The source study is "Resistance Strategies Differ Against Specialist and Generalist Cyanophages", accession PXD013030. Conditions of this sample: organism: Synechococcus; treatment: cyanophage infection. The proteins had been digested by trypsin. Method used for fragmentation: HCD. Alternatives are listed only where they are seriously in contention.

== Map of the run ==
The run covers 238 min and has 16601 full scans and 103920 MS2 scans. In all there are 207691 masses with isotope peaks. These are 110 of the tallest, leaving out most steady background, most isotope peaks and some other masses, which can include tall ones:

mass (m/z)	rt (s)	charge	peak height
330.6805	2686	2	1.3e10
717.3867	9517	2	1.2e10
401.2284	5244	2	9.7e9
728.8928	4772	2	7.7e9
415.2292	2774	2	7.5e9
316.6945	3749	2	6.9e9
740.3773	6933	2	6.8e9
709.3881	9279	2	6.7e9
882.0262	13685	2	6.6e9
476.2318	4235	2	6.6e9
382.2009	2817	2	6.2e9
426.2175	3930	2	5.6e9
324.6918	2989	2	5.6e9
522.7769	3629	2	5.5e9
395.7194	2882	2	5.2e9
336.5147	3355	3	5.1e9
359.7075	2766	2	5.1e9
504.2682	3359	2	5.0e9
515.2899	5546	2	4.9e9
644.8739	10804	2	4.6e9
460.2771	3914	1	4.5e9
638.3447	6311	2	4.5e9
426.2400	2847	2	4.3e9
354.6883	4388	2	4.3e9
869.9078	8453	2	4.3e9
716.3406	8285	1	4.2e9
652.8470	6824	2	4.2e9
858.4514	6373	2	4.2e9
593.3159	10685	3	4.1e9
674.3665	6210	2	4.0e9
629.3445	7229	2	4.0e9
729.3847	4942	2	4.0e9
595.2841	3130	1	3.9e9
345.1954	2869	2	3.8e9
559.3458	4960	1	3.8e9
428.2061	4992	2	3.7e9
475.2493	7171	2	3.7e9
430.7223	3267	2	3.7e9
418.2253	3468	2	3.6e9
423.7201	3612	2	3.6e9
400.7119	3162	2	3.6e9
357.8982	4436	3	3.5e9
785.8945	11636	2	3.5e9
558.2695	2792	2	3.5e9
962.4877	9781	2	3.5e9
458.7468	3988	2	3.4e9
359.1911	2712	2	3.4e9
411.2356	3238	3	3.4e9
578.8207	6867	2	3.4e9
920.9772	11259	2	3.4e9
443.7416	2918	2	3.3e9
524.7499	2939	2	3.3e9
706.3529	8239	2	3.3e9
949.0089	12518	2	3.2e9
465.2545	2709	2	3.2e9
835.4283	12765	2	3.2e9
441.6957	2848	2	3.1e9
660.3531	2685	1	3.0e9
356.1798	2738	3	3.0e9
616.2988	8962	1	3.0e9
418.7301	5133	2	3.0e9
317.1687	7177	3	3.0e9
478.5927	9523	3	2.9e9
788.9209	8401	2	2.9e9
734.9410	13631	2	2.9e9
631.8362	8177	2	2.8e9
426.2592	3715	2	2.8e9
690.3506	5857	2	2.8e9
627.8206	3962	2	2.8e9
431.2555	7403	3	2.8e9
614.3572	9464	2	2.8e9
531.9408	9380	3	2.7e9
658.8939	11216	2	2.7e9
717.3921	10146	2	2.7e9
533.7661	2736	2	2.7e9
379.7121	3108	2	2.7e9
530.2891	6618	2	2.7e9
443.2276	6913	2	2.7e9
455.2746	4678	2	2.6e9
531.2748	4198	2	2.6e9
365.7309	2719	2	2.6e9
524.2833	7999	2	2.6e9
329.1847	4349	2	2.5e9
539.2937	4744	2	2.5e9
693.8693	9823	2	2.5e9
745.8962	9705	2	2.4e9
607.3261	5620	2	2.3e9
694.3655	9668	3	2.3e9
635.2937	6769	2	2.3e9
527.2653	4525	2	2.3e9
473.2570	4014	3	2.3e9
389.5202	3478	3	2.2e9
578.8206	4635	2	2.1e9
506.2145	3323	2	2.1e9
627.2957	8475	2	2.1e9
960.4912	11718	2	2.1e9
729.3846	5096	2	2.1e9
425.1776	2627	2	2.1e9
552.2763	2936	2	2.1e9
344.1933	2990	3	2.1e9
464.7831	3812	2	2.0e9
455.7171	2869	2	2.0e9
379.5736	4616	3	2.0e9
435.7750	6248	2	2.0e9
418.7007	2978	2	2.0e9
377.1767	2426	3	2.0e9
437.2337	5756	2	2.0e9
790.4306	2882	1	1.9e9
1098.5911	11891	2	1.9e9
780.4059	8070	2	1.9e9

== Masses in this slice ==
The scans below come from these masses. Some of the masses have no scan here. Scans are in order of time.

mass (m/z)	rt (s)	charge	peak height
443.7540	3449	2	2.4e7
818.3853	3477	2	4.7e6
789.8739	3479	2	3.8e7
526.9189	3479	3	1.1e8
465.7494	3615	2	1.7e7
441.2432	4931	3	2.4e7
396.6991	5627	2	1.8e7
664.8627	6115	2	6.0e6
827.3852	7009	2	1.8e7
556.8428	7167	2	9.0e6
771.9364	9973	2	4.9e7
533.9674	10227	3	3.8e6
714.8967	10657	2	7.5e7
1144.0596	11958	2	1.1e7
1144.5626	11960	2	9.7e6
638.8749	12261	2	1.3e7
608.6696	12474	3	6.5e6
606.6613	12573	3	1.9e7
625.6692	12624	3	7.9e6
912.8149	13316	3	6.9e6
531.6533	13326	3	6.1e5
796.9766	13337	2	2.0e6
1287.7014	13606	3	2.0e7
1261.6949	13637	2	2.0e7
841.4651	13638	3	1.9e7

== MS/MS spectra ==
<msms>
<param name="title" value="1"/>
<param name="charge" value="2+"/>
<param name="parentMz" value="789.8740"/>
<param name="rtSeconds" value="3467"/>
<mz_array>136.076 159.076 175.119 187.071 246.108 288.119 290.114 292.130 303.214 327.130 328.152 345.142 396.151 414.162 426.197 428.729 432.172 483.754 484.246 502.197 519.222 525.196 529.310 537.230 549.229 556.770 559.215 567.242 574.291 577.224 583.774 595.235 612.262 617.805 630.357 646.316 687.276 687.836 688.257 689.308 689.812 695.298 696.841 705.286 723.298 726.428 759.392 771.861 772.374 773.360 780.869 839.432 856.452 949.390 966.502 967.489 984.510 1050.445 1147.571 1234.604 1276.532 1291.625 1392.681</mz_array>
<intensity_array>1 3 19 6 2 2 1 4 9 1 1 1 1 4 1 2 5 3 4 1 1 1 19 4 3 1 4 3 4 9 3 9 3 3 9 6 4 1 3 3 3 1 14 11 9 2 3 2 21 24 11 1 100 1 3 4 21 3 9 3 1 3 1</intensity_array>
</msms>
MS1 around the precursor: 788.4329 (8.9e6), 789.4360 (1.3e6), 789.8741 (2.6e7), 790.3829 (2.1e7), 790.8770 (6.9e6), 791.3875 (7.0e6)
What each peak is: 175.119 y1+ +R | 303.214 y2+ +K | 529.310 y4+ +PE | 630.357 y5+ +T | 759.392 y6+ +E | 856.452 y7+ +P | 428.729 y7++ | 984.510 y8+ +Q | 1147.571 y9+ +Y | 574.291 y9++ | 1234.604 y10+ +S | 617.805 y10++ | 1291.625 y11+ +G | 646.316 y11++ | 1392.681 y12+ +T | 696.841 y12++ | 187.071 b2+ +GE | 288.119 b3+ +T | 345.142 b4+ +G | 432.172 b5+ +S | 595.235 b6+ +Y | 723.298 b7+ +Q | 949.390 b9+ +PE | 1050.445 b10+ +T | 1276.532 b12+ +PE | 839.432 y7-NH3+ | 966.502 y8-H2O+ | 967.489 y8-NH3+ | 483.754 y8-H2O++ | 484.246 y8-NH3++ | 687.836 y12-H2O++ | 327.130 b4-H2O+ | 414.162 b5-H2O+ | 577.224 b6-H2O+ | 705.286 b7-H2O+ | 159.076 a2+ | 567.242 a6+ | 695.298 a7+ | 780.869 prec-H2O++ | 246.108 internal TGS | 292.130 internal YQ | 328.152 internal PET | 136.076 Y immonium
Peptide: GETGSYQPETPEKR
Probability correct: 99%

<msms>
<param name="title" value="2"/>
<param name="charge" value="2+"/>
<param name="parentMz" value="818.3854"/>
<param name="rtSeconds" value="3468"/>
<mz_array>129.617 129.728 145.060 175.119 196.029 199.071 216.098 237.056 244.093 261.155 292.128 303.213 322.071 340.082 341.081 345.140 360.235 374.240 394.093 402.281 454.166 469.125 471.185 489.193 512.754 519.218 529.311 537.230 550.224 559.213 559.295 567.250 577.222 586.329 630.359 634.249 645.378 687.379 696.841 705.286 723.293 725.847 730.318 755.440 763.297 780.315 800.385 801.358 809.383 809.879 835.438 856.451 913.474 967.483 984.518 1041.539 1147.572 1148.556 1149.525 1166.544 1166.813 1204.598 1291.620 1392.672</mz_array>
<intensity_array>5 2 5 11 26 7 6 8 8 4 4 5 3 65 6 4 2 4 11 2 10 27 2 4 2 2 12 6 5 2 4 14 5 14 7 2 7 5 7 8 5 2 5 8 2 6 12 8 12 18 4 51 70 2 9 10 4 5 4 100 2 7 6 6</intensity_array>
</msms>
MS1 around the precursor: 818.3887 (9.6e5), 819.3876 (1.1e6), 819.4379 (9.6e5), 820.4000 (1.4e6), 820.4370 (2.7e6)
What each peak is: none made
Peptide: no reliable match

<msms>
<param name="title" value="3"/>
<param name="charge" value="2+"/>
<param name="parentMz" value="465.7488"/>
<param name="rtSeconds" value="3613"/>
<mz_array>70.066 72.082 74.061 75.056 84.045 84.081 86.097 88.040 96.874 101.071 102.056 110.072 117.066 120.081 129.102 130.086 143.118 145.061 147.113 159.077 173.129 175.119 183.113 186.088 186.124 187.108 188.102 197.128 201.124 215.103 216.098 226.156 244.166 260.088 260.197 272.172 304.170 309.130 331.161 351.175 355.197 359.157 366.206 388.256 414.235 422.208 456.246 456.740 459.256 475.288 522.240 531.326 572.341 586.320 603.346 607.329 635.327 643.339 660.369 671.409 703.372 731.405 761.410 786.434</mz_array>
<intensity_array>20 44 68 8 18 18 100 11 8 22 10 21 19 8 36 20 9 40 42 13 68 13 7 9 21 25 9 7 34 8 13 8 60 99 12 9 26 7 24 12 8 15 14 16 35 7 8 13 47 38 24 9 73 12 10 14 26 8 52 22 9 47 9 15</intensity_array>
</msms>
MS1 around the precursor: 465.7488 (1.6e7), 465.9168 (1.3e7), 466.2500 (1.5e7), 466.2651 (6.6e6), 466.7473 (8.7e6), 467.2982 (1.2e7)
What each peak is: 147.113 y1+ +K | 244.166 y2+ +P | 459.256 y4+ +SQ | 572.341 y5+ +L | 671.409 y6+ +V | 786.434 y7+ +D | 145.061 b2+ +SG | 260.088 b3+ +D | 359.157 b4+ +V | 129.102 y1-H2O+ | 130.086 y1-NH3+ | 226.156 y2-H2O+ | 355.197 y3-NH3+ | 117.066 a2+ | 331.161 a4+ | 456.740 prec-H2O++ | 173.129 internal LS-CO | 183.113 internal LS-H2O | 187.108 internal DV-CO | 188.102 internal SQ-CO | 201.124 internal LS | 215.103 internal DV | 216.098 internal SQ | 70.066 P immonium | 72.082 V immonium | 84.045 Q-NH3 immonium | 84.081 K-NH3 immonium | 86.097 L/I immonium | 88.040 D immonium | 101.071 Q immonium
Peptide: SGDVLSQPK
Probability correct: 99%

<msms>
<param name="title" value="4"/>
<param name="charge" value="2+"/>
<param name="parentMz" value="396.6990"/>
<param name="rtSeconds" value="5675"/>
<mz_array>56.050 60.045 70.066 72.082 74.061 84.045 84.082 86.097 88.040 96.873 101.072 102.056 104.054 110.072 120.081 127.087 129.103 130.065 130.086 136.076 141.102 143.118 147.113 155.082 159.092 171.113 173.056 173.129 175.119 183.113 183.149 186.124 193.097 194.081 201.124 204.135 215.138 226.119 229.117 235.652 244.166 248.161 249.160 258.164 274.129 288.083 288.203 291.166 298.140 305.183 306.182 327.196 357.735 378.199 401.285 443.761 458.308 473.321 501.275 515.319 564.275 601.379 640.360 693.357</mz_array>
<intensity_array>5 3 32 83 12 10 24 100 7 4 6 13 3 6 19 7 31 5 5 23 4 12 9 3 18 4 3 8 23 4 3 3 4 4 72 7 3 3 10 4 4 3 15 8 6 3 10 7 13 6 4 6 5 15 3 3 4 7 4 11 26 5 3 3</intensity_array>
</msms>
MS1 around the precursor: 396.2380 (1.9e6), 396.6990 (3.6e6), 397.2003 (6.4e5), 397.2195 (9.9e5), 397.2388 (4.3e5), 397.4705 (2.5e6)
What each peak is: 147.113 y1+ +K | 204.135 y2+ +G | 291.166 y3+ +S | 378.199 y4+ +S | 564.275 y5+ +W | 229.117 b2+ +DL | 129.103 y1-H2O+ | 130.086 y1-NH3+ | 186.124 y2-H2O+ | 274.129 y5-NH3++ | 88.040 a1+ | 201.124 a2+ | 60.045 S immonium | 84.082 K-NH3 immonium | 86.097 L/I immonium | 159.092 W immonium
Peptide: DLWSSGK
Probability correct: 95%

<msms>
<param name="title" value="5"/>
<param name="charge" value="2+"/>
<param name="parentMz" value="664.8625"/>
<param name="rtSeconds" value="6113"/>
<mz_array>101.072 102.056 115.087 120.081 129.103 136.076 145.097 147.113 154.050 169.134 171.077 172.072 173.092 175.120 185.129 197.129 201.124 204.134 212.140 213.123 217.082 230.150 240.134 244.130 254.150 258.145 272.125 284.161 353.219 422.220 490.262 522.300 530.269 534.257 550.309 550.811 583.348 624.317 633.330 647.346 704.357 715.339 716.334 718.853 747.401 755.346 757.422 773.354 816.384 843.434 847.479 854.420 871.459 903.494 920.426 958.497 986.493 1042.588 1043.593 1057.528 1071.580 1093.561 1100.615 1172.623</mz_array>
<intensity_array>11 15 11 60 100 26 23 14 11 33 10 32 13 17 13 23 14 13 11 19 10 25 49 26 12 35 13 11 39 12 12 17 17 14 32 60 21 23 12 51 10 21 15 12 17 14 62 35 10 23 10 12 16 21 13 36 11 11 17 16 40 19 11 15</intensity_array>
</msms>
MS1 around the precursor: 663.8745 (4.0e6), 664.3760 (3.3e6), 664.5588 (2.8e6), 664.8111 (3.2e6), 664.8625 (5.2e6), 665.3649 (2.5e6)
What each peak is: 147.113 y1+ +K | 204.134 y2+ +G | 490.262 y6+ | 757.422 y9+ +PGL | 871.459 y10+ +N | 958.497 y11+ +S | 1071.580 y12+ +L | 1172.623 y13+ +T | 258.145 b2+ +[+57.0215]-VT | 244.130 y3-NH3+ | 240.134 b2-H2O+ | 353.219 b3-H2O+ | 129.103 a1+ | 230.150 a2+
Peptide: [+57.0215]-VTLSNPGLGATGGK
Probability correct: 85%
Other contenders: another sequence or form (15%)

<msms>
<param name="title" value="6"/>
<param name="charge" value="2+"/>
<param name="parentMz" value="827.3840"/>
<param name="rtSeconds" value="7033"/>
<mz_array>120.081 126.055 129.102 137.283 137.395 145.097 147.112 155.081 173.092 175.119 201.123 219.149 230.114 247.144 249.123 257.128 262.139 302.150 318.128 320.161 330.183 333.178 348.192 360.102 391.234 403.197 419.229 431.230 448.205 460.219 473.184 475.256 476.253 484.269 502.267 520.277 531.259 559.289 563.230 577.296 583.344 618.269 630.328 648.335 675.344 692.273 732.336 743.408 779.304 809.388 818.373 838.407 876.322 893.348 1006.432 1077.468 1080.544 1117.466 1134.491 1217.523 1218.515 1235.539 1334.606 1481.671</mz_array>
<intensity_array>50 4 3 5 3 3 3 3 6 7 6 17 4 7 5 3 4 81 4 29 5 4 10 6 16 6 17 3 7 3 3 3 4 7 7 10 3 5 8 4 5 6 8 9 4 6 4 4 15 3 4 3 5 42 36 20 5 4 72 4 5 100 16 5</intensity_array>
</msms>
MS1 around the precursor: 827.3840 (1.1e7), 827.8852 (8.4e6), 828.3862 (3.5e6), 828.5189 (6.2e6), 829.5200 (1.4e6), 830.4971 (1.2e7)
What each peak is: 147.112 y1+ +K | 262.139 y2+ +D | 333.178 y3+ +A | 448.205 y4+ +D | 563.230 y5+ +D | 692.273 y6+ +E | 779.304 y7+ +S | 893.348 y8+ +N | 1006.432 y9+ +I | 1077.468 y10+ +A | 1134.491 y11+ +G | 1235.539 y12+ +T | 618.269 y12++ | 1334.606 y13+ +V | 1481.671 y14+ +F | 173.092 b2+ +AT | 320.161 b3+ +F | 419.229 b4+ +V | 520.277 b5+ +T | 577.296 b6+ +G | 648.335 b7+ +A | 129.102 y1-H2O+ | 876.322 y8-NH3+ | 1117.466 y11-NH3+ | 1217.523 y12-H2O+ | 1218.515 y12-NH3+ | 732.336 y14-H2O++ | 155.081 b2-H2O+ | 302.150 b3-H2O+ | 502.267 b5-H2O+ | 559.289 b6-H2O+ | 630.328 b7-H2O+ | 743.408 b8-H2O+ | 145.097 a2+ | 391.234 a4+ | 818.373 prec-H2O++ | 201.123 internal VT | 219.149 internal FV-CO | 230.114 internal TGA | 247.144 internal FV | 249.123 internal TF | 330.183 internal TFV-H2O | 348.192 internal TFV | 360.102 internal EDD | 120.081 F immonium
Peptide: ATFVTGAINSEDDADK
Probability correct: 99%

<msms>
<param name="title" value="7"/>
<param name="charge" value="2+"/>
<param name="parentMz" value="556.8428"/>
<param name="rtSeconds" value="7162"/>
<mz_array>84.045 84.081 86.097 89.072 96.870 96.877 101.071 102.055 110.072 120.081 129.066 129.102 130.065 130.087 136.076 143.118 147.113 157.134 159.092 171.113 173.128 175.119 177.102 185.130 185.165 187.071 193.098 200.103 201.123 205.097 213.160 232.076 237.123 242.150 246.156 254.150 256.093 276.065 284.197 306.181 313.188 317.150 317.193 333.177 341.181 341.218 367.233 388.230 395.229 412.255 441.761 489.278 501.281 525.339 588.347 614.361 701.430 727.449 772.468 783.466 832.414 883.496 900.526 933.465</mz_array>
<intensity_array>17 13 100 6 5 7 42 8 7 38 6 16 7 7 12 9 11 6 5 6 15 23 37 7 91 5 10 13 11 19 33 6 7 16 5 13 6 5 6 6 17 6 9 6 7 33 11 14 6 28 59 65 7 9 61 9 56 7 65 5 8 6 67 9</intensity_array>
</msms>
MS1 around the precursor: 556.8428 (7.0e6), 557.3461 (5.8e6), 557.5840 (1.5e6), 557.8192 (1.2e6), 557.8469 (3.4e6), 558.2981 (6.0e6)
What each peak is: 175.119 y1+ +R | 246.156 y2+ +A | 317.193 y3+ +A | 388.230 y4+ +A | 489.278 y5+ +T | 588.347 y6+ +V | 701.430 y7+ +L | 772.468 y8+ +A | 900.526 y9+ +Q | 213.160 b2+ +VI | 341.218 b3+ +Q | 412.255 b4+ +A | 525.339 b5+ +L | 883.496 y9-NH3+ | 441.761 y9-H2O++ | 395.229 b4-NH3+ | 185.165 a2+ | 157.134 internal AL-CO | 173.128 internal VT-CO | 185.130 internal AL | 200.103 internal QA | 201.123 internal VT | 242.150 internal IQ | 284.197 internal ALV | 313.188 internal IQA | 84.045 Q-NH3 immonium | 86.097 L/I immonium | 101.071 Q immonium
Peptide: VIQALVTAAAR
Probability correct: 99%

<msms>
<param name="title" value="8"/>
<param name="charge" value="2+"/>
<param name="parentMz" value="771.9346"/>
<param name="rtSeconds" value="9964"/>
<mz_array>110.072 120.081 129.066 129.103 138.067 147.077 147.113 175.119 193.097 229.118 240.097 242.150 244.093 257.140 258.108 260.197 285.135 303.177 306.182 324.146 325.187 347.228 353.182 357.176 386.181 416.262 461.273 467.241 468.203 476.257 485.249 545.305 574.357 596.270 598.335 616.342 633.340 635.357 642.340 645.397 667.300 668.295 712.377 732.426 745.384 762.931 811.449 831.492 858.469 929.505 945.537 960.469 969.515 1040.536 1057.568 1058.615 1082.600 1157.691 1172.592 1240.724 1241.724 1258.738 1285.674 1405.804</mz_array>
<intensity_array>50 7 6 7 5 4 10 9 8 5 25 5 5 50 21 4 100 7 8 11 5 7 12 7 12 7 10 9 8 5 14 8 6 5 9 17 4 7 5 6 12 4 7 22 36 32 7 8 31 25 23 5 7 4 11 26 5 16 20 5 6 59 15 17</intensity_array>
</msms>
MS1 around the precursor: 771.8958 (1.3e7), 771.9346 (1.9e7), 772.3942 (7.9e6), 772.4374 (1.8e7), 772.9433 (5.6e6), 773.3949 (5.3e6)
What each peak is: 147.113 y1+ +K | 260.197 y2+ +L | 347.228 y3+ +S | 461.273 y4+ +N | 574.357 y5+ +L | 645.397 y6+ +A | 732.426 y7+ +S | 831.492 y8+ +V | 945.537 y9+ +N | 1058.615 y10+ +L | 1157.691 y11+ +V | 1258.738 y12+ +T | 1405.804 y13+ +F | 285.135 b2+ +HF | 386.181 b3+ +T | 485.249 b4+ +V | 598.335 b5+ +L | 712.377 b6+ +N | 811.449 b7+ +V | 969.515 b9+ +SA | 1082.600 b10+ +L | 642.340 b12++ +NS | 129.103 y1-H2O+ | 1240.724 y12-H2O+ | 467.241 b4-H2O+ | 476.257 b9-H2O++ | 633.340 b12-H2O++ | 257.140 a2+ | 762.931 prec-H2O++ | 110.072 H immonium | 120.081 F immonium | 1241.724 y12-H2O+ isotope
Peptide: HFTVLNVSALNSLK
Probability correct: 99%

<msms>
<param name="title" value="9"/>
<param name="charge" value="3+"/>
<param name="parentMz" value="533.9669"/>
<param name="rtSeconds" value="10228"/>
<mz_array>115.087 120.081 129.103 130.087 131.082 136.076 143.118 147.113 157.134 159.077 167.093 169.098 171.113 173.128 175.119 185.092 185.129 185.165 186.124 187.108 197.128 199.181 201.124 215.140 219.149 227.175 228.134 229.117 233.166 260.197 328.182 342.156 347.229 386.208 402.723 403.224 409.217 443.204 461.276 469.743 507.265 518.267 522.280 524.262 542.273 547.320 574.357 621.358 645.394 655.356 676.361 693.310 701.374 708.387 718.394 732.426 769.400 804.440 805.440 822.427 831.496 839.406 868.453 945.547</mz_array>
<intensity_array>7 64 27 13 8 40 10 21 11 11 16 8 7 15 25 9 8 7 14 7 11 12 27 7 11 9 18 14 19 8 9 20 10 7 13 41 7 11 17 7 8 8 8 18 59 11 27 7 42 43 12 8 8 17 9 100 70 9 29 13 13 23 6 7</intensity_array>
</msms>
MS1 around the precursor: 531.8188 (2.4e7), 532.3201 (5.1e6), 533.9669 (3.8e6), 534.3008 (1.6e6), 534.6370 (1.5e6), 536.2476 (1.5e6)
What each peak is: 147.113 y1+ +K | 260.197 y2+ +L | 347.229 y3+ +S | 461.276 y4+ +N | 574.357 y5+ +L | 645.394 y6+ +A | 732.426 y7+ +S | 831.496 y8+ +V | 945.547 y9+ +N | 342.156 b2+ +[+57.0215]-HF | 443.204 b3+ +T | 542.273 b4+ +V | 655.356 b5+ +L | 328.182 b5++ | 769.400 b6+ +N | 129.103 y1-H2O+ | 130.087 y1-NH3+ | 621.358 y12-NH3++ | 524.262 b4-H2O+ | 469.743 b8-NH3++ | 718.394 b13-H2O++ | 167.093 a1+ | 131.082 internal SA-CO | 157.134 internal AL-CO | 159.077 internal SA | 169.098 internal VS-H2O | 173.128 internal TV-CO | 185.129 internal AL | 187.108 internal VS | 201.124 internal TV | 228.134 internal LN | 120.081 F immonium
Peptide: [+57.0215]-HFTVLNVSALNSLK
Probability correct: 40%
Other contenders: H[+57.0215]FTVLNVSALNSLK (35%); another sequence or form (25%)
Same sequence; the site is what is uncertain.

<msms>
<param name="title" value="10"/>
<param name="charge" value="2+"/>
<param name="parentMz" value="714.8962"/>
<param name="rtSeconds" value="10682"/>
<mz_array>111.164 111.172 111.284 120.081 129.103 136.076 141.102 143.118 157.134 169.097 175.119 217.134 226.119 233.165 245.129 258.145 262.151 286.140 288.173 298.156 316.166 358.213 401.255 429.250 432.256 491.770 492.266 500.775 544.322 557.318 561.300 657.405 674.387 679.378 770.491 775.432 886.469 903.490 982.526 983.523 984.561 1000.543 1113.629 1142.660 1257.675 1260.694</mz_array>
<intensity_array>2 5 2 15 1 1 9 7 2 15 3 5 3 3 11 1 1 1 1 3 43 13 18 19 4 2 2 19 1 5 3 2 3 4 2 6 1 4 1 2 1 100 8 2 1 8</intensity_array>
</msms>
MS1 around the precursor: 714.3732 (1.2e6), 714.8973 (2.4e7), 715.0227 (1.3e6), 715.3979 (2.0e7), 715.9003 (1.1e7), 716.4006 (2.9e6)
What each peak is: 175.119 y1+ +R | 262.151 y2+ +S | 432.256 y4+ +GL | 561.300 y5+ +E | 674.387 y6+ +L | 775.432 y7+ +T | 903.490 y8+ +Q | 1000.543 y9+ +P | 500.775 y9++ | 1113.629 y10+ +L | 557.318 y10++ | 1260.694 y11+ +F | 679.378 y12++ +P | 169.097 b2+ +AP | 316.166 b3+ +F | 429.250 b4+ +L | 358.213 y3-NH3+ | 886.469 y8-NH3+ | 982.526 y9-H2O+ | 983.523 y9-NH3+ | 491.770 y9-H2O++ | 492.266 y9-NH3++ | 298.156 b3-H2O+ | 141.102 a2+ | 288.173 a3+ | 401.255 a4+ | 217.134 internal PF-CO | 226.119 internal PQ | 245.129 internal PF | 258.145 internal GLS | 120.081 F immonium
Peptide: APFLPQTLEGLSR
Probability correct: 99%

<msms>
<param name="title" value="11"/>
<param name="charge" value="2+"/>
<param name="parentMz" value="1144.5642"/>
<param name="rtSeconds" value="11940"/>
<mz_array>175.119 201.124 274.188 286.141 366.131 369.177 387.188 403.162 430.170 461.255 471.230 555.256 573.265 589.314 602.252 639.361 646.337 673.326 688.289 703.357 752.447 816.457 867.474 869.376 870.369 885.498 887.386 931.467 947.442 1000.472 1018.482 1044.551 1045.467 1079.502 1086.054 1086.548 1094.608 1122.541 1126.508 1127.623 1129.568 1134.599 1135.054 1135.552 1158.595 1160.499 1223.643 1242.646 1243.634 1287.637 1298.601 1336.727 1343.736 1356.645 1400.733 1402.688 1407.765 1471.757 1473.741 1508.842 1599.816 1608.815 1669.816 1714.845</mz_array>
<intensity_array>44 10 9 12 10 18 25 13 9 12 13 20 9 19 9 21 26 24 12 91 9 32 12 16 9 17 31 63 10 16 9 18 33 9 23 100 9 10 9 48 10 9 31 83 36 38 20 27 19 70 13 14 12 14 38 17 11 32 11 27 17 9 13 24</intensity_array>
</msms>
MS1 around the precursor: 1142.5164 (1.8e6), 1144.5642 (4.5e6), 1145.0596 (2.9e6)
What each peak is: 175.119 y1+ +R | 274.188 y2+ +V | 589.314 y5+ +PAM[+15.9949] | 646.337 y6+ +G | 703.357 y7+ +G | 931.467 y9+ +DI | 1044.551 y10+ +I | 1158.595 y11+ +N | 1287.637 y12+ +E | 1400.733 y13+ +I | 1471.757 y14+ +A | 1599.816 y15+ +Q | 1714.845 y16+ +D | 286.141 b3+ +ADV | 387.188 b4+ +T | 573.265 b5+ +W | 688.289 b6+ +D | 887.386 b8+ +QA | 1000.472 b9+ +I | 1356.645 b12+ +ENI | 639.361 y7-CH4SO+ | 752.447 y8-CH4SO+ | 867.474 y9-CH4SO+ | 1223.643 y12-CH4SO+ | 1336.727 y13-CH4SO+ | 1407.765 y14-CH4SO+ | 369.177 b4-H2O+ | 555.256 b5-H2O+ | 869.376 b8-H2O+ | 870.369 b8-NH3+ | 1135.054 prec-H2O++ | 1135.552 prec-NH3++ | 201.124 internal VT | 403.162 internal TWD | 430.170 internal WDQ
Peptide: ADVTWDQAIENIDIGGPAM[+15.9949]VR picked at isotope +1
Probability correct: 95%
Other contenders: ADVTWDQAIENIDIGGP[+15.9949]AMVR picked at isotope +1 (5%)
Same sequence; the site is what is uncertain.

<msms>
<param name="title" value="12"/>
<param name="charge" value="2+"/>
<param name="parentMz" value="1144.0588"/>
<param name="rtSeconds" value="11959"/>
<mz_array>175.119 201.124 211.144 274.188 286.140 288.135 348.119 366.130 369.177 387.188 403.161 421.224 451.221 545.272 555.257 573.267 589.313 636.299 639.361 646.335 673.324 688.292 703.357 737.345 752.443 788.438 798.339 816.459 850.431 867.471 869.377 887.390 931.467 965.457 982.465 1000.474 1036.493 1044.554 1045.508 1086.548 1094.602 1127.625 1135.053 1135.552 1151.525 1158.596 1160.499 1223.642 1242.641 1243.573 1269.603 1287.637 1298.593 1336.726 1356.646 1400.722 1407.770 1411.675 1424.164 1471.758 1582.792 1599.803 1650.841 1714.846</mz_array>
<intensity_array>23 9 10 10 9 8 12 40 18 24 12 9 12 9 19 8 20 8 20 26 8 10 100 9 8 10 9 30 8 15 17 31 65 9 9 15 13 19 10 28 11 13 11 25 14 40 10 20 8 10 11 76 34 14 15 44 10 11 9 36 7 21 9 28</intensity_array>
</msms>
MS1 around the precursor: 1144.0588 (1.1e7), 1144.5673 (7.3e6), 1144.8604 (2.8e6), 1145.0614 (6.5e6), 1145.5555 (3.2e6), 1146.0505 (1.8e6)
What each peak is: 175.119 y1+ +R | 274.188 y2+ +V | 421.224 y3+ +M[+15.9949] | 589.313 y5+ +PA | 646.335 y6+ +G | 703.357 y7+ +G | 931.467 y9+ +DI | 1044.554 y10+ +I | 1158.596 y11+ +N | 1287.637 y12+ +E | 1400.722 y13+ +I | 1471.758 y14+ +A | 1714.846 y16+ +DQ | 286.140 b3+ +ADV | 387.188 b4+ +T | 573.267 b5+ +W | 688.292 b6+ +D | 887.390 b8+ +QA | 1000.474 b9+ +I | 1356.646 b12+ +ENI | 639.361 y7-CH4SO+ | 752.443 y8-CH4SO+ | 867.471 y9-CH4SO+ | 1094.602 y11-CH4SO+ | 1223.642 y12-CH4SO+ | 1336.726 y13-CH4SO+ | 1407.770 y14-CH4SO+ | 1582.792 y15-NH3+ | 1650.841 y16-CH4SO+ | 369.177 b4-H2O+ | 555.257 b5-H2O+ | 798.339 b7-H2O+ | 869.377 b8-H2O+ | 982.465 b9-H2O+ | 545.272 a5+ | 1135.053 prec-H2O++ | 1135.552 prec-NH3++ | 201.124 internal VT | 288.135 internal TW | 403.161 internal TWD
Peptide: ADVTWDQAIENIDIGGPAM[+15.9949]VR
Probability correct: 99%

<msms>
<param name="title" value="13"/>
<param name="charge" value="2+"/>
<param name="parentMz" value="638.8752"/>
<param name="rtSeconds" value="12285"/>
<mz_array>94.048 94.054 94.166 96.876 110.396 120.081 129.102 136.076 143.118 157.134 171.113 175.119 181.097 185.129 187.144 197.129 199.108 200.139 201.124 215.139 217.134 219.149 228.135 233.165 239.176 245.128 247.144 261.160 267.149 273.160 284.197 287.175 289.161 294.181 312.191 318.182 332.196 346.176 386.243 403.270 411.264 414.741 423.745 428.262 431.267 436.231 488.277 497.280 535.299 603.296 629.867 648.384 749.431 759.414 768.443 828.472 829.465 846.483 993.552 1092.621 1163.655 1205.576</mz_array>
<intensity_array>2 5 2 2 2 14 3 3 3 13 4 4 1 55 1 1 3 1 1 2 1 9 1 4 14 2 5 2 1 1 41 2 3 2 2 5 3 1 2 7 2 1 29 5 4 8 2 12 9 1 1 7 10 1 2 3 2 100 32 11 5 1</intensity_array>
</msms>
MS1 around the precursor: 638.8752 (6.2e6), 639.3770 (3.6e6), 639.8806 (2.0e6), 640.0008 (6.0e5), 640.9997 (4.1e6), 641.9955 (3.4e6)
What each peak is: 175.119 y1+ +R | 289.161 y3+ +GG | 436.231 y4+ +F | 535.299 y5+ +V | 648.384 y6+ +L | 749.431 y7+ +T | 846.483 y8+ +P | 423.745 y8++ | 993.552 y9+ +F | 497.280 y9++ | 1092.621 y10+ +V | 1163.655 y11+ +A | 185.129 b2+ +IA | 284.197 b3+ +V | 431.267 b4+ +F | 828.472 y8-H2O+ | 829.465 y8-NH3+ | 414.741 y8-H2O++ | 488.277 y9-H2O++ | 157.134 a2+ | 403.270 a4+ | 629.867 prec-H2O++ | 143.118 internal AV-CO | 171.113 internal AV | 181.097 internal PT-H2O | 187.144 internal TL-CO | 197.129 internal TL-H2O | 199.108 internal PT | 215.139 internal TL | 217.134 internal FP-CO | 219.149 internal VF-CO | 245.128 internal FP | 247.144 internal VF | 294.181 internal PTL-H2O | 312.191 internal PTL | 318.182 internal AVF | 346.176 internal FPT | 411.264 internal PTLV | 120.081 F immonium
Peptide: IAVFPTLVFGGR
Probability correct: 99%

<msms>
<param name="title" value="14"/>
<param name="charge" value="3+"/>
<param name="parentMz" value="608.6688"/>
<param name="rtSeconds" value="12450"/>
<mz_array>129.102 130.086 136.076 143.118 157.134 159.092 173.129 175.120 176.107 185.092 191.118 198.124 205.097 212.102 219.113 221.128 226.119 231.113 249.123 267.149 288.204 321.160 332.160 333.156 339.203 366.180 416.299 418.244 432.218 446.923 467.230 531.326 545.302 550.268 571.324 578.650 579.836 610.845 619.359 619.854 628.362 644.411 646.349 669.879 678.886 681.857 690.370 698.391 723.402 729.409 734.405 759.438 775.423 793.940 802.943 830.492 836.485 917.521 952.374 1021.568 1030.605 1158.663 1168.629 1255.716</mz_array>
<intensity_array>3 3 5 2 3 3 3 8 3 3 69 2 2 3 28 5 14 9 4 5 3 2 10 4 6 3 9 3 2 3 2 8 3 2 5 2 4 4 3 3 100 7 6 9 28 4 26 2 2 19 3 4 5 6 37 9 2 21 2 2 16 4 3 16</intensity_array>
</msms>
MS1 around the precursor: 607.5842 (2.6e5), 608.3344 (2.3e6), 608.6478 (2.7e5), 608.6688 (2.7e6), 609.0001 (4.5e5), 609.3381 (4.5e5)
What each peak is: 175.120 y1+ +R | 288.204 y2+ +L | 416.299 y3+ +K | 531.326 y4+ +D | 644.411 y5+ +I | 830.492 y6+ +W | 917.521 y7+ +S | 1030.605 y8+ +L | 1158.663 y9+ +Q | 579.836 y9++ | 1255.716 y10+ +P | 628.362 y10++ | 678.886 y11++ +T | 729.409 y12++ +T | 802.943 y13++ +F | 219.113 b2+ +AF | 366.180 b3+ +F | 467.230 b4+ +T | 571.324 y9-NH3++ | 619.359 y10-H2O++ | 619.854 y10-NH3++ | 669.879 y11-H2O++ | 793.940 y13-H2O++ | 550.268 b5-H2O+ | 191.118 a2+ | 198.124 internal PQ-CO | 221.128 internal FT-CO | 226.119 internal PQ | 231.113 internal FT-H2O | 249.123 internal FT | 339.203 internal PQL | 159.092 W immonium
Peptide: AFFTTPQLSWIDKLR picked at isotope +1
Probability correct: 99%

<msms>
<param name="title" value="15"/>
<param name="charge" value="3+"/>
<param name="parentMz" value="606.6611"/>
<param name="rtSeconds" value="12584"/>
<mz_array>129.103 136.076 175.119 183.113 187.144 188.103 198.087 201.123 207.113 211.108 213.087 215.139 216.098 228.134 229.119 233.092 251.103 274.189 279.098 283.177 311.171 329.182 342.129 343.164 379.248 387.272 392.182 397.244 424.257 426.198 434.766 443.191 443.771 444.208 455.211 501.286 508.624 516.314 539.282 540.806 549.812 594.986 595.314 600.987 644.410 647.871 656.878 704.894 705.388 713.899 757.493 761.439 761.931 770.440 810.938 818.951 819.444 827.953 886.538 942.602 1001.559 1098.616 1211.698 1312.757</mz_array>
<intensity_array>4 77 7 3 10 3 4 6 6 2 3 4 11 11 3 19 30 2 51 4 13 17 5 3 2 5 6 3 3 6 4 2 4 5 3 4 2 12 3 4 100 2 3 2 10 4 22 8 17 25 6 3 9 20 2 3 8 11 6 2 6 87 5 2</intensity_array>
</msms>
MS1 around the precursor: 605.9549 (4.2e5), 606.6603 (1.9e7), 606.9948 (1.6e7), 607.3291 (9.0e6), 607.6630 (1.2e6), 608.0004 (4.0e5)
What each peak is: 175.119 y1+ +R | 274.189 y2+ +V | 387.272 y3+ +L | 516.314 y4+ +E | 644.410 y5+ +K | 757.493 y6+ +L | 379.248 y6++ | 886.538 y7+ +E | 443.771 y7++ | 1001.559 y8+ +D | 501.286 y8++ | 1098.616 y9+ +P | 549.812 y9++ | 1211.698 y10+ +L | 1312.757 y11+ +T | 656.878 y11++ | 713.899 y12++ +N | 770.440 y13++ +L | 827.953 y14++ +D | 279.098 b2+ +YD | 392.182 b3+ +L | 434.766 y7-H2O++ | 540.806 y9-H2O++ | 647.871 y11-H2O++ | 704.894 y12-H2O++ | 705.388 y12-NH3++ | 761.439 y13-H2O++ | 761.931 y13-NH3++ | 818.951 y14-H2O++ | 819.444 y14-NH3++ | 251.103 a2+ | 600.987 prec-NH3+++ | 187.144 internal TL-CO | 188.103 internal NT-CO | 198.087 internal NT-H2O | 201.123 internal DL-CO | 213.087 internal PD | 215.139 internal TL | 216.098 internal NT | 228.134 internal LN | 229.119 internal DL | 311.171 internal LNT-H2O | 329.182 internal LNT | 342.129 internal PDE | 343.164 internal DLN | 444.208 internal DLNT | 455.211 internal LPDE | 136.076 Y immonium
Peptide: YDLNTLPDELKELVR
Probability correct: 99%

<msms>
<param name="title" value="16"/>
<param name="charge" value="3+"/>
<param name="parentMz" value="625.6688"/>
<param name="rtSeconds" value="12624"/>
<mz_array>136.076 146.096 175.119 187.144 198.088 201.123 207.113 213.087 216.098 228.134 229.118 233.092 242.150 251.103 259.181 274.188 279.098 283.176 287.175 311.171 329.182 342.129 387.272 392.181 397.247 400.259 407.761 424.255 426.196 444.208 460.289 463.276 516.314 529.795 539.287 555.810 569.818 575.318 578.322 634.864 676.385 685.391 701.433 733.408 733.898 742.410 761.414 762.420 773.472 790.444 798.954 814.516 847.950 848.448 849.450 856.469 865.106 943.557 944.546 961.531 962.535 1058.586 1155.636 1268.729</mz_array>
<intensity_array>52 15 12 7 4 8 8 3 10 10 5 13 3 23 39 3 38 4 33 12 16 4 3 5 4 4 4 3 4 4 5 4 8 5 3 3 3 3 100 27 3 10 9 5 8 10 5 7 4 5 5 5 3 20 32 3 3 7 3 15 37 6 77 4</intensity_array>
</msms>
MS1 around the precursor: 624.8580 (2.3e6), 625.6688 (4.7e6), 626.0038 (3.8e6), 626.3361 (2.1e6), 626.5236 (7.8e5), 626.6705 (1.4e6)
Relative to scan 15, this peptide measures about 57.02 Da heavier. Recurring here: that scan's b2+, b3+, y1+, y2+, y3+ and y4+. Moved by the same mass, divided by the ion's charge: scan 15's y5+ to 701.433, y6+ to 814.516, y6++ to 407.761, y7+ to 943.557, y8+ to 1058.586.
What each peak is: 175.119 y1+ +R | 274.188 y2+ +V | 387.272 y3+ +L | 516.314 y4+ +E | 701.433 y5+ +K[+57.0215] | 814.516 y6+ +L | 407.761 y6++ | 943.557 y7+ +E | 1058.586 y8+ +D | 529.795 y8++ | 1155.636 y9+ +P | 578.322 y9++ | 1268.729 y10+ +L | 634.864 y10++ | 685.391 y11++ +T | 742.410 y12++ +N | 798.954 y13++ +L | 856.469 y14++ +D | 279.098 b2+ +YD | 392.181 b3+ +L | 463.276 y7-H2O++ | 676.385 y11-H2O++ | 733.408 y12-H2O++ | 733.898 y12-NH3++ | 790.444 y13-NH3++ | 847.950 y14-NH3++ | 251.103 a2+ | 198.088 internal NT-H2O | 201.123 internal DL-CO | 213.087 internal PD | 216.098 internal NT | 228.134 internal LN | 229.118 internal DL | 311.171 internal LNT-H2O | 329.182 internal LNT | 342.129 internal PDE | 444.208 internal DLNT | 136.076 Y immonium
Peptide: YDLNTLPDELK[+57.0215]ELVR
Probability correct: 75%
Other contenders: another sequence or form (25%)

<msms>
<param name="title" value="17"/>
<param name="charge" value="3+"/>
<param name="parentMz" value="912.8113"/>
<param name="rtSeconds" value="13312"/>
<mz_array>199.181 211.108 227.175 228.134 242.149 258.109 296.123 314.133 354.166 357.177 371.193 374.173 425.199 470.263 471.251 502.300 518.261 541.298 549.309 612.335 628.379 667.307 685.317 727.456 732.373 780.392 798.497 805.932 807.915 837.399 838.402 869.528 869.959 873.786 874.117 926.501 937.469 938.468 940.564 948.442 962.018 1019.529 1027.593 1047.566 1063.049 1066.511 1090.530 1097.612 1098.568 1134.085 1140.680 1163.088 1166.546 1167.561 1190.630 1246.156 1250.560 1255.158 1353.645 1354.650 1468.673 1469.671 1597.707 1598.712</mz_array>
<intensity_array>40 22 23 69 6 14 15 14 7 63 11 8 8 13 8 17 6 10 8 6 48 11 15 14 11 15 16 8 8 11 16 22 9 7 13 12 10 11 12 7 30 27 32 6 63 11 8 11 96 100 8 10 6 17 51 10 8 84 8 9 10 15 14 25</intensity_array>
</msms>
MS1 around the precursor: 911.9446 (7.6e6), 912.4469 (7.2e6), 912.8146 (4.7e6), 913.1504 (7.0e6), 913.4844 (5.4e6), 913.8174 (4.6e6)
What each peak is: 502.300 y4+ | 1097.612 y9+ | 549.309 y9++ | 805.932 y14++ | 869.959 y15++ +Q | 926.501 y16++ +L | 962.018 y17++ +A | 1019.529 y18++ +D | 1063.049 y19++ +S | 1098.568 y20++ +A | 1134.085 y21++ +A | 1190.630 y22++ +L | 1255.158 y23++ +E | 228.134 b2+ +VQ | 357.177 b3+ +E | 470.263 b4+ +L | 541.298 b5+ +A | 612.335 b6+ +A | 1246.156 y23-H2O++ | 211.108 b2-NH3+ | 242.149 internal LQ | 258.109 internal QE | 371.193 internal QEL
Peptide: VQELAASDALQLVEGDLRNPDVLDR
Probability correct: 99%

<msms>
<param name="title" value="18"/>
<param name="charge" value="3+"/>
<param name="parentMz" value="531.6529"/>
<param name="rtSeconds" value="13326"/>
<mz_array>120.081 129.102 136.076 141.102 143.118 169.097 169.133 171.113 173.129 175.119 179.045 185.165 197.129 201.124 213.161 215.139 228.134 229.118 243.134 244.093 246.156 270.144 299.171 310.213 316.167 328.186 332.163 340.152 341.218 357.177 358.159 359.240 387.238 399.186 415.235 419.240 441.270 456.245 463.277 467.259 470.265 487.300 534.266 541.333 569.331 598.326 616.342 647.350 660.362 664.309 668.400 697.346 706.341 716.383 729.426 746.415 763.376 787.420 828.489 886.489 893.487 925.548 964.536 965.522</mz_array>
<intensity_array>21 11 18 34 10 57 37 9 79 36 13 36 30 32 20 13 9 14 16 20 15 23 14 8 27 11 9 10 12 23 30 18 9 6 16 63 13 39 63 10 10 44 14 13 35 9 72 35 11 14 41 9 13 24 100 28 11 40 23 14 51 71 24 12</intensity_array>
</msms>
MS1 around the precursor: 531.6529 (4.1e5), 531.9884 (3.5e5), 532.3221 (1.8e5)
What each peak is: 175.119 y1+ +R | 246.156 y2+ +A | 359.240 y3+ +I | 487.300 y4+ +Q | 616.342 y5+ +E | 729.426 y6+ +L | 828.489 y7+ +V | 925.548 y8+ +P | 463.277 y8++ | 213.161 b2+ +LV | 341.218 b3+ +Q | 456.245 b4+ +D | 569.331 b5+ +L | 668.400 b6+ +V | 598.326 y5-H2O+ | 185.165 a2+ | 541.333 a5+ | 310.213 internal LVP | 328.186 internal DLV | 357.177 internal QDL | 470.265 internal VLEQ
Peptide: LVQDLVPVLEQIAR
Probability correct: 99%

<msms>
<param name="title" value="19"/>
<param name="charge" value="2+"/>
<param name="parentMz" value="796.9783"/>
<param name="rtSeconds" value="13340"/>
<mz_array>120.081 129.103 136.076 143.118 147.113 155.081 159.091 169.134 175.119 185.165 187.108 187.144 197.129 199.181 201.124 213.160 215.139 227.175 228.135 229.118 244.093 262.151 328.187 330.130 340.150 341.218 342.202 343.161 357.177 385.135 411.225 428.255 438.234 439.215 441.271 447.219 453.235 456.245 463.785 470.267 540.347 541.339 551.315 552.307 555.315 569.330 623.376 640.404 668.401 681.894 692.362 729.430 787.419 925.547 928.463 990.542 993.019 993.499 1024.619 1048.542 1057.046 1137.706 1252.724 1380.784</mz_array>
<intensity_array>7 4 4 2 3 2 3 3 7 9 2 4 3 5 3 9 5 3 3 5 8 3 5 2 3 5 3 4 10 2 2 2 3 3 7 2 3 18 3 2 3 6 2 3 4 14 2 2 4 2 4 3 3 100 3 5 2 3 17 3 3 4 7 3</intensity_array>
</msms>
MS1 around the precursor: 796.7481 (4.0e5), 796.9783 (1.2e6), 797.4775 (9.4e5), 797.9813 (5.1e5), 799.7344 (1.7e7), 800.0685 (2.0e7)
Same neutral mass as scan 18, at another charge and at about the same time. Shared peaks include scan 18's b2+, b3+, b4+, b5+, b6+, y1+, y6+ and y8+.
What each peak is: 175.119 y1+ +R | 729.430 y6+ | 925.547 y8+ +PV | 1024.619 y9+ +V | 1137.706 y10+ +L | 1252.724 y11+ +D | 1380.784 y12+ +Q | 213.160 b2+ +LV | 341.218 b3+ +Q | 456.245 b4+ +D | 569.330 b5+ +L | 668.401 b6+ +V | 681.894 y12-H2O++ | 438.234 b4-H2O+ | 439.215 b4-NH3+ | 551.315 b5-H2O+ | 552.307 b5-NH3+ | 185.165 a2+ | 541.339 a5+ | 640.404 a6+ | 169.134 internal VP-CO | 197.129 internal VP | 201.124 internal DL-CO | 228.135 internal VQ | 229.118 internal DL | 244.093 internal QD | 328.187 internal DLV | 342.202 internal VLE | 343.161 internal VQD | 357.177 internal QDL
Peptide: LVQDLVPVLEQIAR
Probability correct: 90%

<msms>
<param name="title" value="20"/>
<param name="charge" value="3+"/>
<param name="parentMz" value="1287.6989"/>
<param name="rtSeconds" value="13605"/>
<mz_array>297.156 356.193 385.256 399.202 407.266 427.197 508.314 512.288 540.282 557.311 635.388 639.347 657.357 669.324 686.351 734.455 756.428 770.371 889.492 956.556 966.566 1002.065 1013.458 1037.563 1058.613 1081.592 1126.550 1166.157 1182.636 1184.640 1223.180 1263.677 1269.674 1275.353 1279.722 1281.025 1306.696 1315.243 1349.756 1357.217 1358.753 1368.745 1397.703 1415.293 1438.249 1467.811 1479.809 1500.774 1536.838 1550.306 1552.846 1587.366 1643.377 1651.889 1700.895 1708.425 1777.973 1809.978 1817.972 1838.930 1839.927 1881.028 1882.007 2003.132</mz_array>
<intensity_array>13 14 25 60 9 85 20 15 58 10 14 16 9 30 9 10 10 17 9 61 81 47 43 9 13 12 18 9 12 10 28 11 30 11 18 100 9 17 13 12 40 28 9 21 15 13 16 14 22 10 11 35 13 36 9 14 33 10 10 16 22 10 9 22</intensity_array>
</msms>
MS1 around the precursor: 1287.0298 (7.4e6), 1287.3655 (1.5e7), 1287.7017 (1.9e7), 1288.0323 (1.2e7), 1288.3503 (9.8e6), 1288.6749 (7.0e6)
What each peak is: 407.266 y3+ +FLK | 508.314 y4+ +T | 966.566 y8+ | 1081.592 y9+ +D | 1182.636 y10+ +T | 1269.674 y11+ +S | 1368.745 y12+ +V | 1467.811 y13+ +V | 1777.973 y17+ | 889.492 y17++ | 2003.132 y19+ +PK | 1002.065 y19++ | 1058.613 y20++ +L | 1166.157 y22++ +SQ | 1223.180 y23++ +N | 1279.722 y24++ +I | 1315.243 y25++ +A | 1358.753 y26++ +S | 1415.293 y27++ +L | 1479.809 y28++ +E | 1536.838 y29++ +N | 1587.366 y30++ +T | 1651.889 y31++ +E | 1708.425 y32++ +L | 297.156 b3+ +QPA | 557.311 b5+ +FL | 686.351 b6+ +E | 1349.756 y26-H2O++ | 1643.377 y31-NH3++ | 427.197 b4-NH3+ | 540.282 b5-NH3+ | 669.324 b6-NH3+ | 770.371 b7-NH3+ | 1013.458 b9-NH3+ | 1126.550 b10-NH3+ | 1397.703 b13-NH3+ | 1838.930 b17-H2O+ | 1839.927 b17-NH3+ | 1438.249 b28-H2O++ | 1281.025 prec-H2O+++
Peptide: QPAFLETNELSAINSQLPKPAAAVVSTDPTFITFLK picked at isotope +2
Probability correct: 99%

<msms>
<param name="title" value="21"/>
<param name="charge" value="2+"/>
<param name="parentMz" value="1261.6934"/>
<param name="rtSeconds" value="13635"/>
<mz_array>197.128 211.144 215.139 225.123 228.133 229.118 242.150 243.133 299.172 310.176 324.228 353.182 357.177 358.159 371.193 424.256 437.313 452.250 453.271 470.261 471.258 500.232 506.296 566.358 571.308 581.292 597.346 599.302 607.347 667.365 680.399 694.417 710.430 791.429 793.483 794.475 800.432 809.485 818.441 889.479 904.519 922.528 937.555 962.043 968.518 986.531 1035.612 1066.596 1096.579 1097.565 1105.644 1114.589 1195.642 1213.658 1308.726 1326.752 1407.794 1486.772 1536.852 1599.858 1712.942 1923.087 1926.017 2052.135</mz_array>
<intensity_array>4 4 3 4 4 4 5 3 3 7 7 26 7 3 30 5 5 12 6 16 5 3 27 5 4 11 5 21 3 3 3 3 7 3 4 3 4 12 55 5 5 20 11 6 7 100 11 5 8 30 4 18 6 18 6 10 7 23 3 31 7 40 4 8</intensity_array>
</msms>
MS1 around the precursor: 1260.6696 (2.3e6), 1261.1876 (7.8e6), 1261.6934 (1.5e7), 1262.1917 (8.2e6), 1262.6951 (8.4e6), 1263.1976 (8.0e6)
What each peak is: 310.176 y2+ +YK | 506.296 y4+ +PV | 607.347 y5+ +T | 818.441 y8+ +PGG | 889.479 y9+ +A | 986.531 y10+ +P | 1114.589 y11+ +Q | 1213.658 y12+ +V | 1326.752 y13+ +L | 1486.772 y14+ +C[+57.0215] | 1599.858 y15+ +L | 800.432 y15++ | 1712.942 y16+ +I | 1923.087 y18+ +PL | 962.043 y18++ | 2052.135 y19+ +E | 243.133 b2+ +EL | 371.193 b3+ +Q | 470.261 b4+ +V | 599.302 b5+ +E | 922.528 b8+ +PLI | 1035.612 b9+ +L | 1195.642 b10+ +C[+57.0215] | 1308.726 b11+ +L | 1407.794 b12+ +V | 968.518 y10-H2O+ | 1096.579 y11-H2O+ | 1097.565 y11-NH3+ | 225.123 b2-H2O+ | 353.182 b3-H2O+ | 452.250 b4-H2O+ | 581.292 b5-H2O+ | 791.429 b7-H2O+ | 904.519 b8-H2O+ | 215.139 a2+ | 571.308 a5+ | 197.128 internal PV | 211.144 internal PL | 228.133 internal QV | 229.118 internal VE | 242.150 internal LQ | 324.228 internal PLI | 357.177 internal QVE | 437.313 internal PLIL | 453.271 internal EPLI | 597.346 internal PLILC[+57.0215] | 710.430 internal PLILC[+57.0215]L
Peptide: ELQVEPLILC[+57.0215]LVQPAPGGTPVYK picked at isotope +1
Probability correct: 99%

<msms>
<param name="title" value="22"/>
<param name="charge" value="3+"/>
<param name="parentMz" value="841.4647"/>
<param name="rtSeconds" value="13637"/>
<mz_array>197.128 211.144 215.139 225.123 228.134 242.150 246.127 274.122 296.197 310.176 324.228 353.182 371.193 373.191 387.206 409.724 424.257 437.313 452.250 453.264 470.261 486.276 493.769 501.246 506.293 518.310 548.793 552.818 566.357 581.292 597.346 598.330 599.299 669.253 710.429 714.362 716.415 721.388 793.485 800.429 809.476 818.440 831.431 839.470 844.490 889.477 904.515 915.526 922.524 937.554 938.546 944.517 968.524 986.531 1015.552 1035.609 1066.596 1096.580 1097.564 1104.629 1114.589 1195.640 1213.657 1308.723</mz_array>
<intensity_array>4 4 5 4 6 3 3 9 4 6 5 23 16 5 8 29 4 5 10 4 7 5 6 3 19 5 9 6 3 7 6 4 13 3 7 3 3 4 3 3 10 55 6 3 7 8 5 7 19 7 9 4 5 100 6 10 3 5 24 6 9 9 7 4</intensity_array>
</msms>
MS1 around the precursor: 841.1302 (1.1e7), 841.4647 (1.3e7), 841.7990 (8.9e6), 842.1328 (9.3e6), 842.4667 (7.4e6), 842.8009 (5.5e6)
What each peak is: 310.176 y2+ +YK | 506.293 y4+ +PV | 721.388 y7+ +GGT | 818.440 y8+ +P | 409.724 y8++ | 889.477 y9+ +A | 986.531 y10+ +P | 493.769 y10++ | 1114.589 y11+ +Q | 1213.657 y12+ +V | 800.429 y15++ +LC[+57.0215]L | 371.193 b3+ +ELQ | 470.261 b4+ +V | 599.299 b5+ +E | 922.524 b8+ +PLI | 1035.609 b9+ +L | 1195.640 b10+ +C[+57.0215] | 1308.723 b11+ +L | 968.524 y10-H2O+ | 1096.580 y11-H2O+ | 1097.564 y11-NH3+ | 548.793 y11-H2O++ | 598.330 y12-H2O++ | 225.123 b2-H2O+ | 353.182 b3-H2O+ | 452.250 b4-H2O+ | 581.292 b5-H2O+ | 904.515 b8-H2O+ | 215.139 a2+ | 197.128 internal PV | 211.144 internal PL | 228.134 internal QV | 242.150 internal LQ | 246.127 internal LC[+57.0215]-CO | 274.122 internal LC[+57.0215] | 324.228 internal PLI | 373.191 internal C[+57.0215]LV | 387.206 internal ILC[+57.0215] | 437.313 internal PLIL | 486.276 internal LC[+57.0215]LV | 501.246 internal C[+57.0215]LVQ | 597.346 internal PLILC[+57.0215] | 710.429 internal PLILC[+57.0215]L
Peptide: ELQVEPLILC[+57.0215]LVQPAPGGTPVYK picked at isotope +1
Probability correct: 99%

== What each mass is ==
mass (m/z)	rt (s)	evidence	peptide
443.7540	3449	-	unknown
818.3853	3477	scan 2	unknown
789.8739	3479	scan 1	GETGSYQPETPEKR
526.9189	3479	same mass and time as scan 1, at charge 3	GETGSYQPETPEKR
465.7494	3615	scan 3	SGDVLSQPK
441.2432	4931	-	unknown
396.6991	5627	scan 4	DLWSSGK
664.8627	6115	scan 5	[+57.0215]-VTLSNPGLGATGGK
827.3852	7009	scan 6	ATFVTGAINSEDDADK
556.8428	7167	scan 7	VIQALVTAAAR
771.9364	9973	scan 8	HFTVLNVSALNSLK
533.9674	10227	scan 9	[+57.0215]-HFTVLNVSALNSLK (only a guess)
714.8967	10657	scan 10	APFLPQTLEGLSR
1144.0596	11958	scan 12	ADVTWDQAIENIDIGGPAM[+15.9949]VR
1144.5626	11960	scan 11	ADVTWDQAIENIDIGGPAM[+15.9949]VR picked at isotope +1 (site uncertain)
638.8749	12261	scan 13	IAVFPTLVFGGR
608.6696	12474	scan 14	AFFTTPQLSWIDKLR picked at isotope +1
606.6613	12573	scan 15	YDLNTLPDELKELVR
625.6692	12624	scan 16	YDLNTLPDELK[+57.0215]ELVR (uncertain)
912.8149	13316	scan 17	VQELAASDALQLVEGDLRNPDVLDR
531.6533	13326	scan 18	LVQDLVPVLEQIAR
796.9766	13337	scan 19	LVQDLVPVLEQIAR
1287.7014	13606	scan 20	QPAFLETNELSAINSQLPKPAAAVVSTDPTFITFLK picked at isotope +2
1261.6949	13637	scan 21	ELQVEPLILC[+57.0215]LVQPAPGGTPVYK picked at isotope +1
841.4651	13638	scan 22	ELQVEPLILC[+57.0215]LVQPAPGGTPVYK picked at isotope +1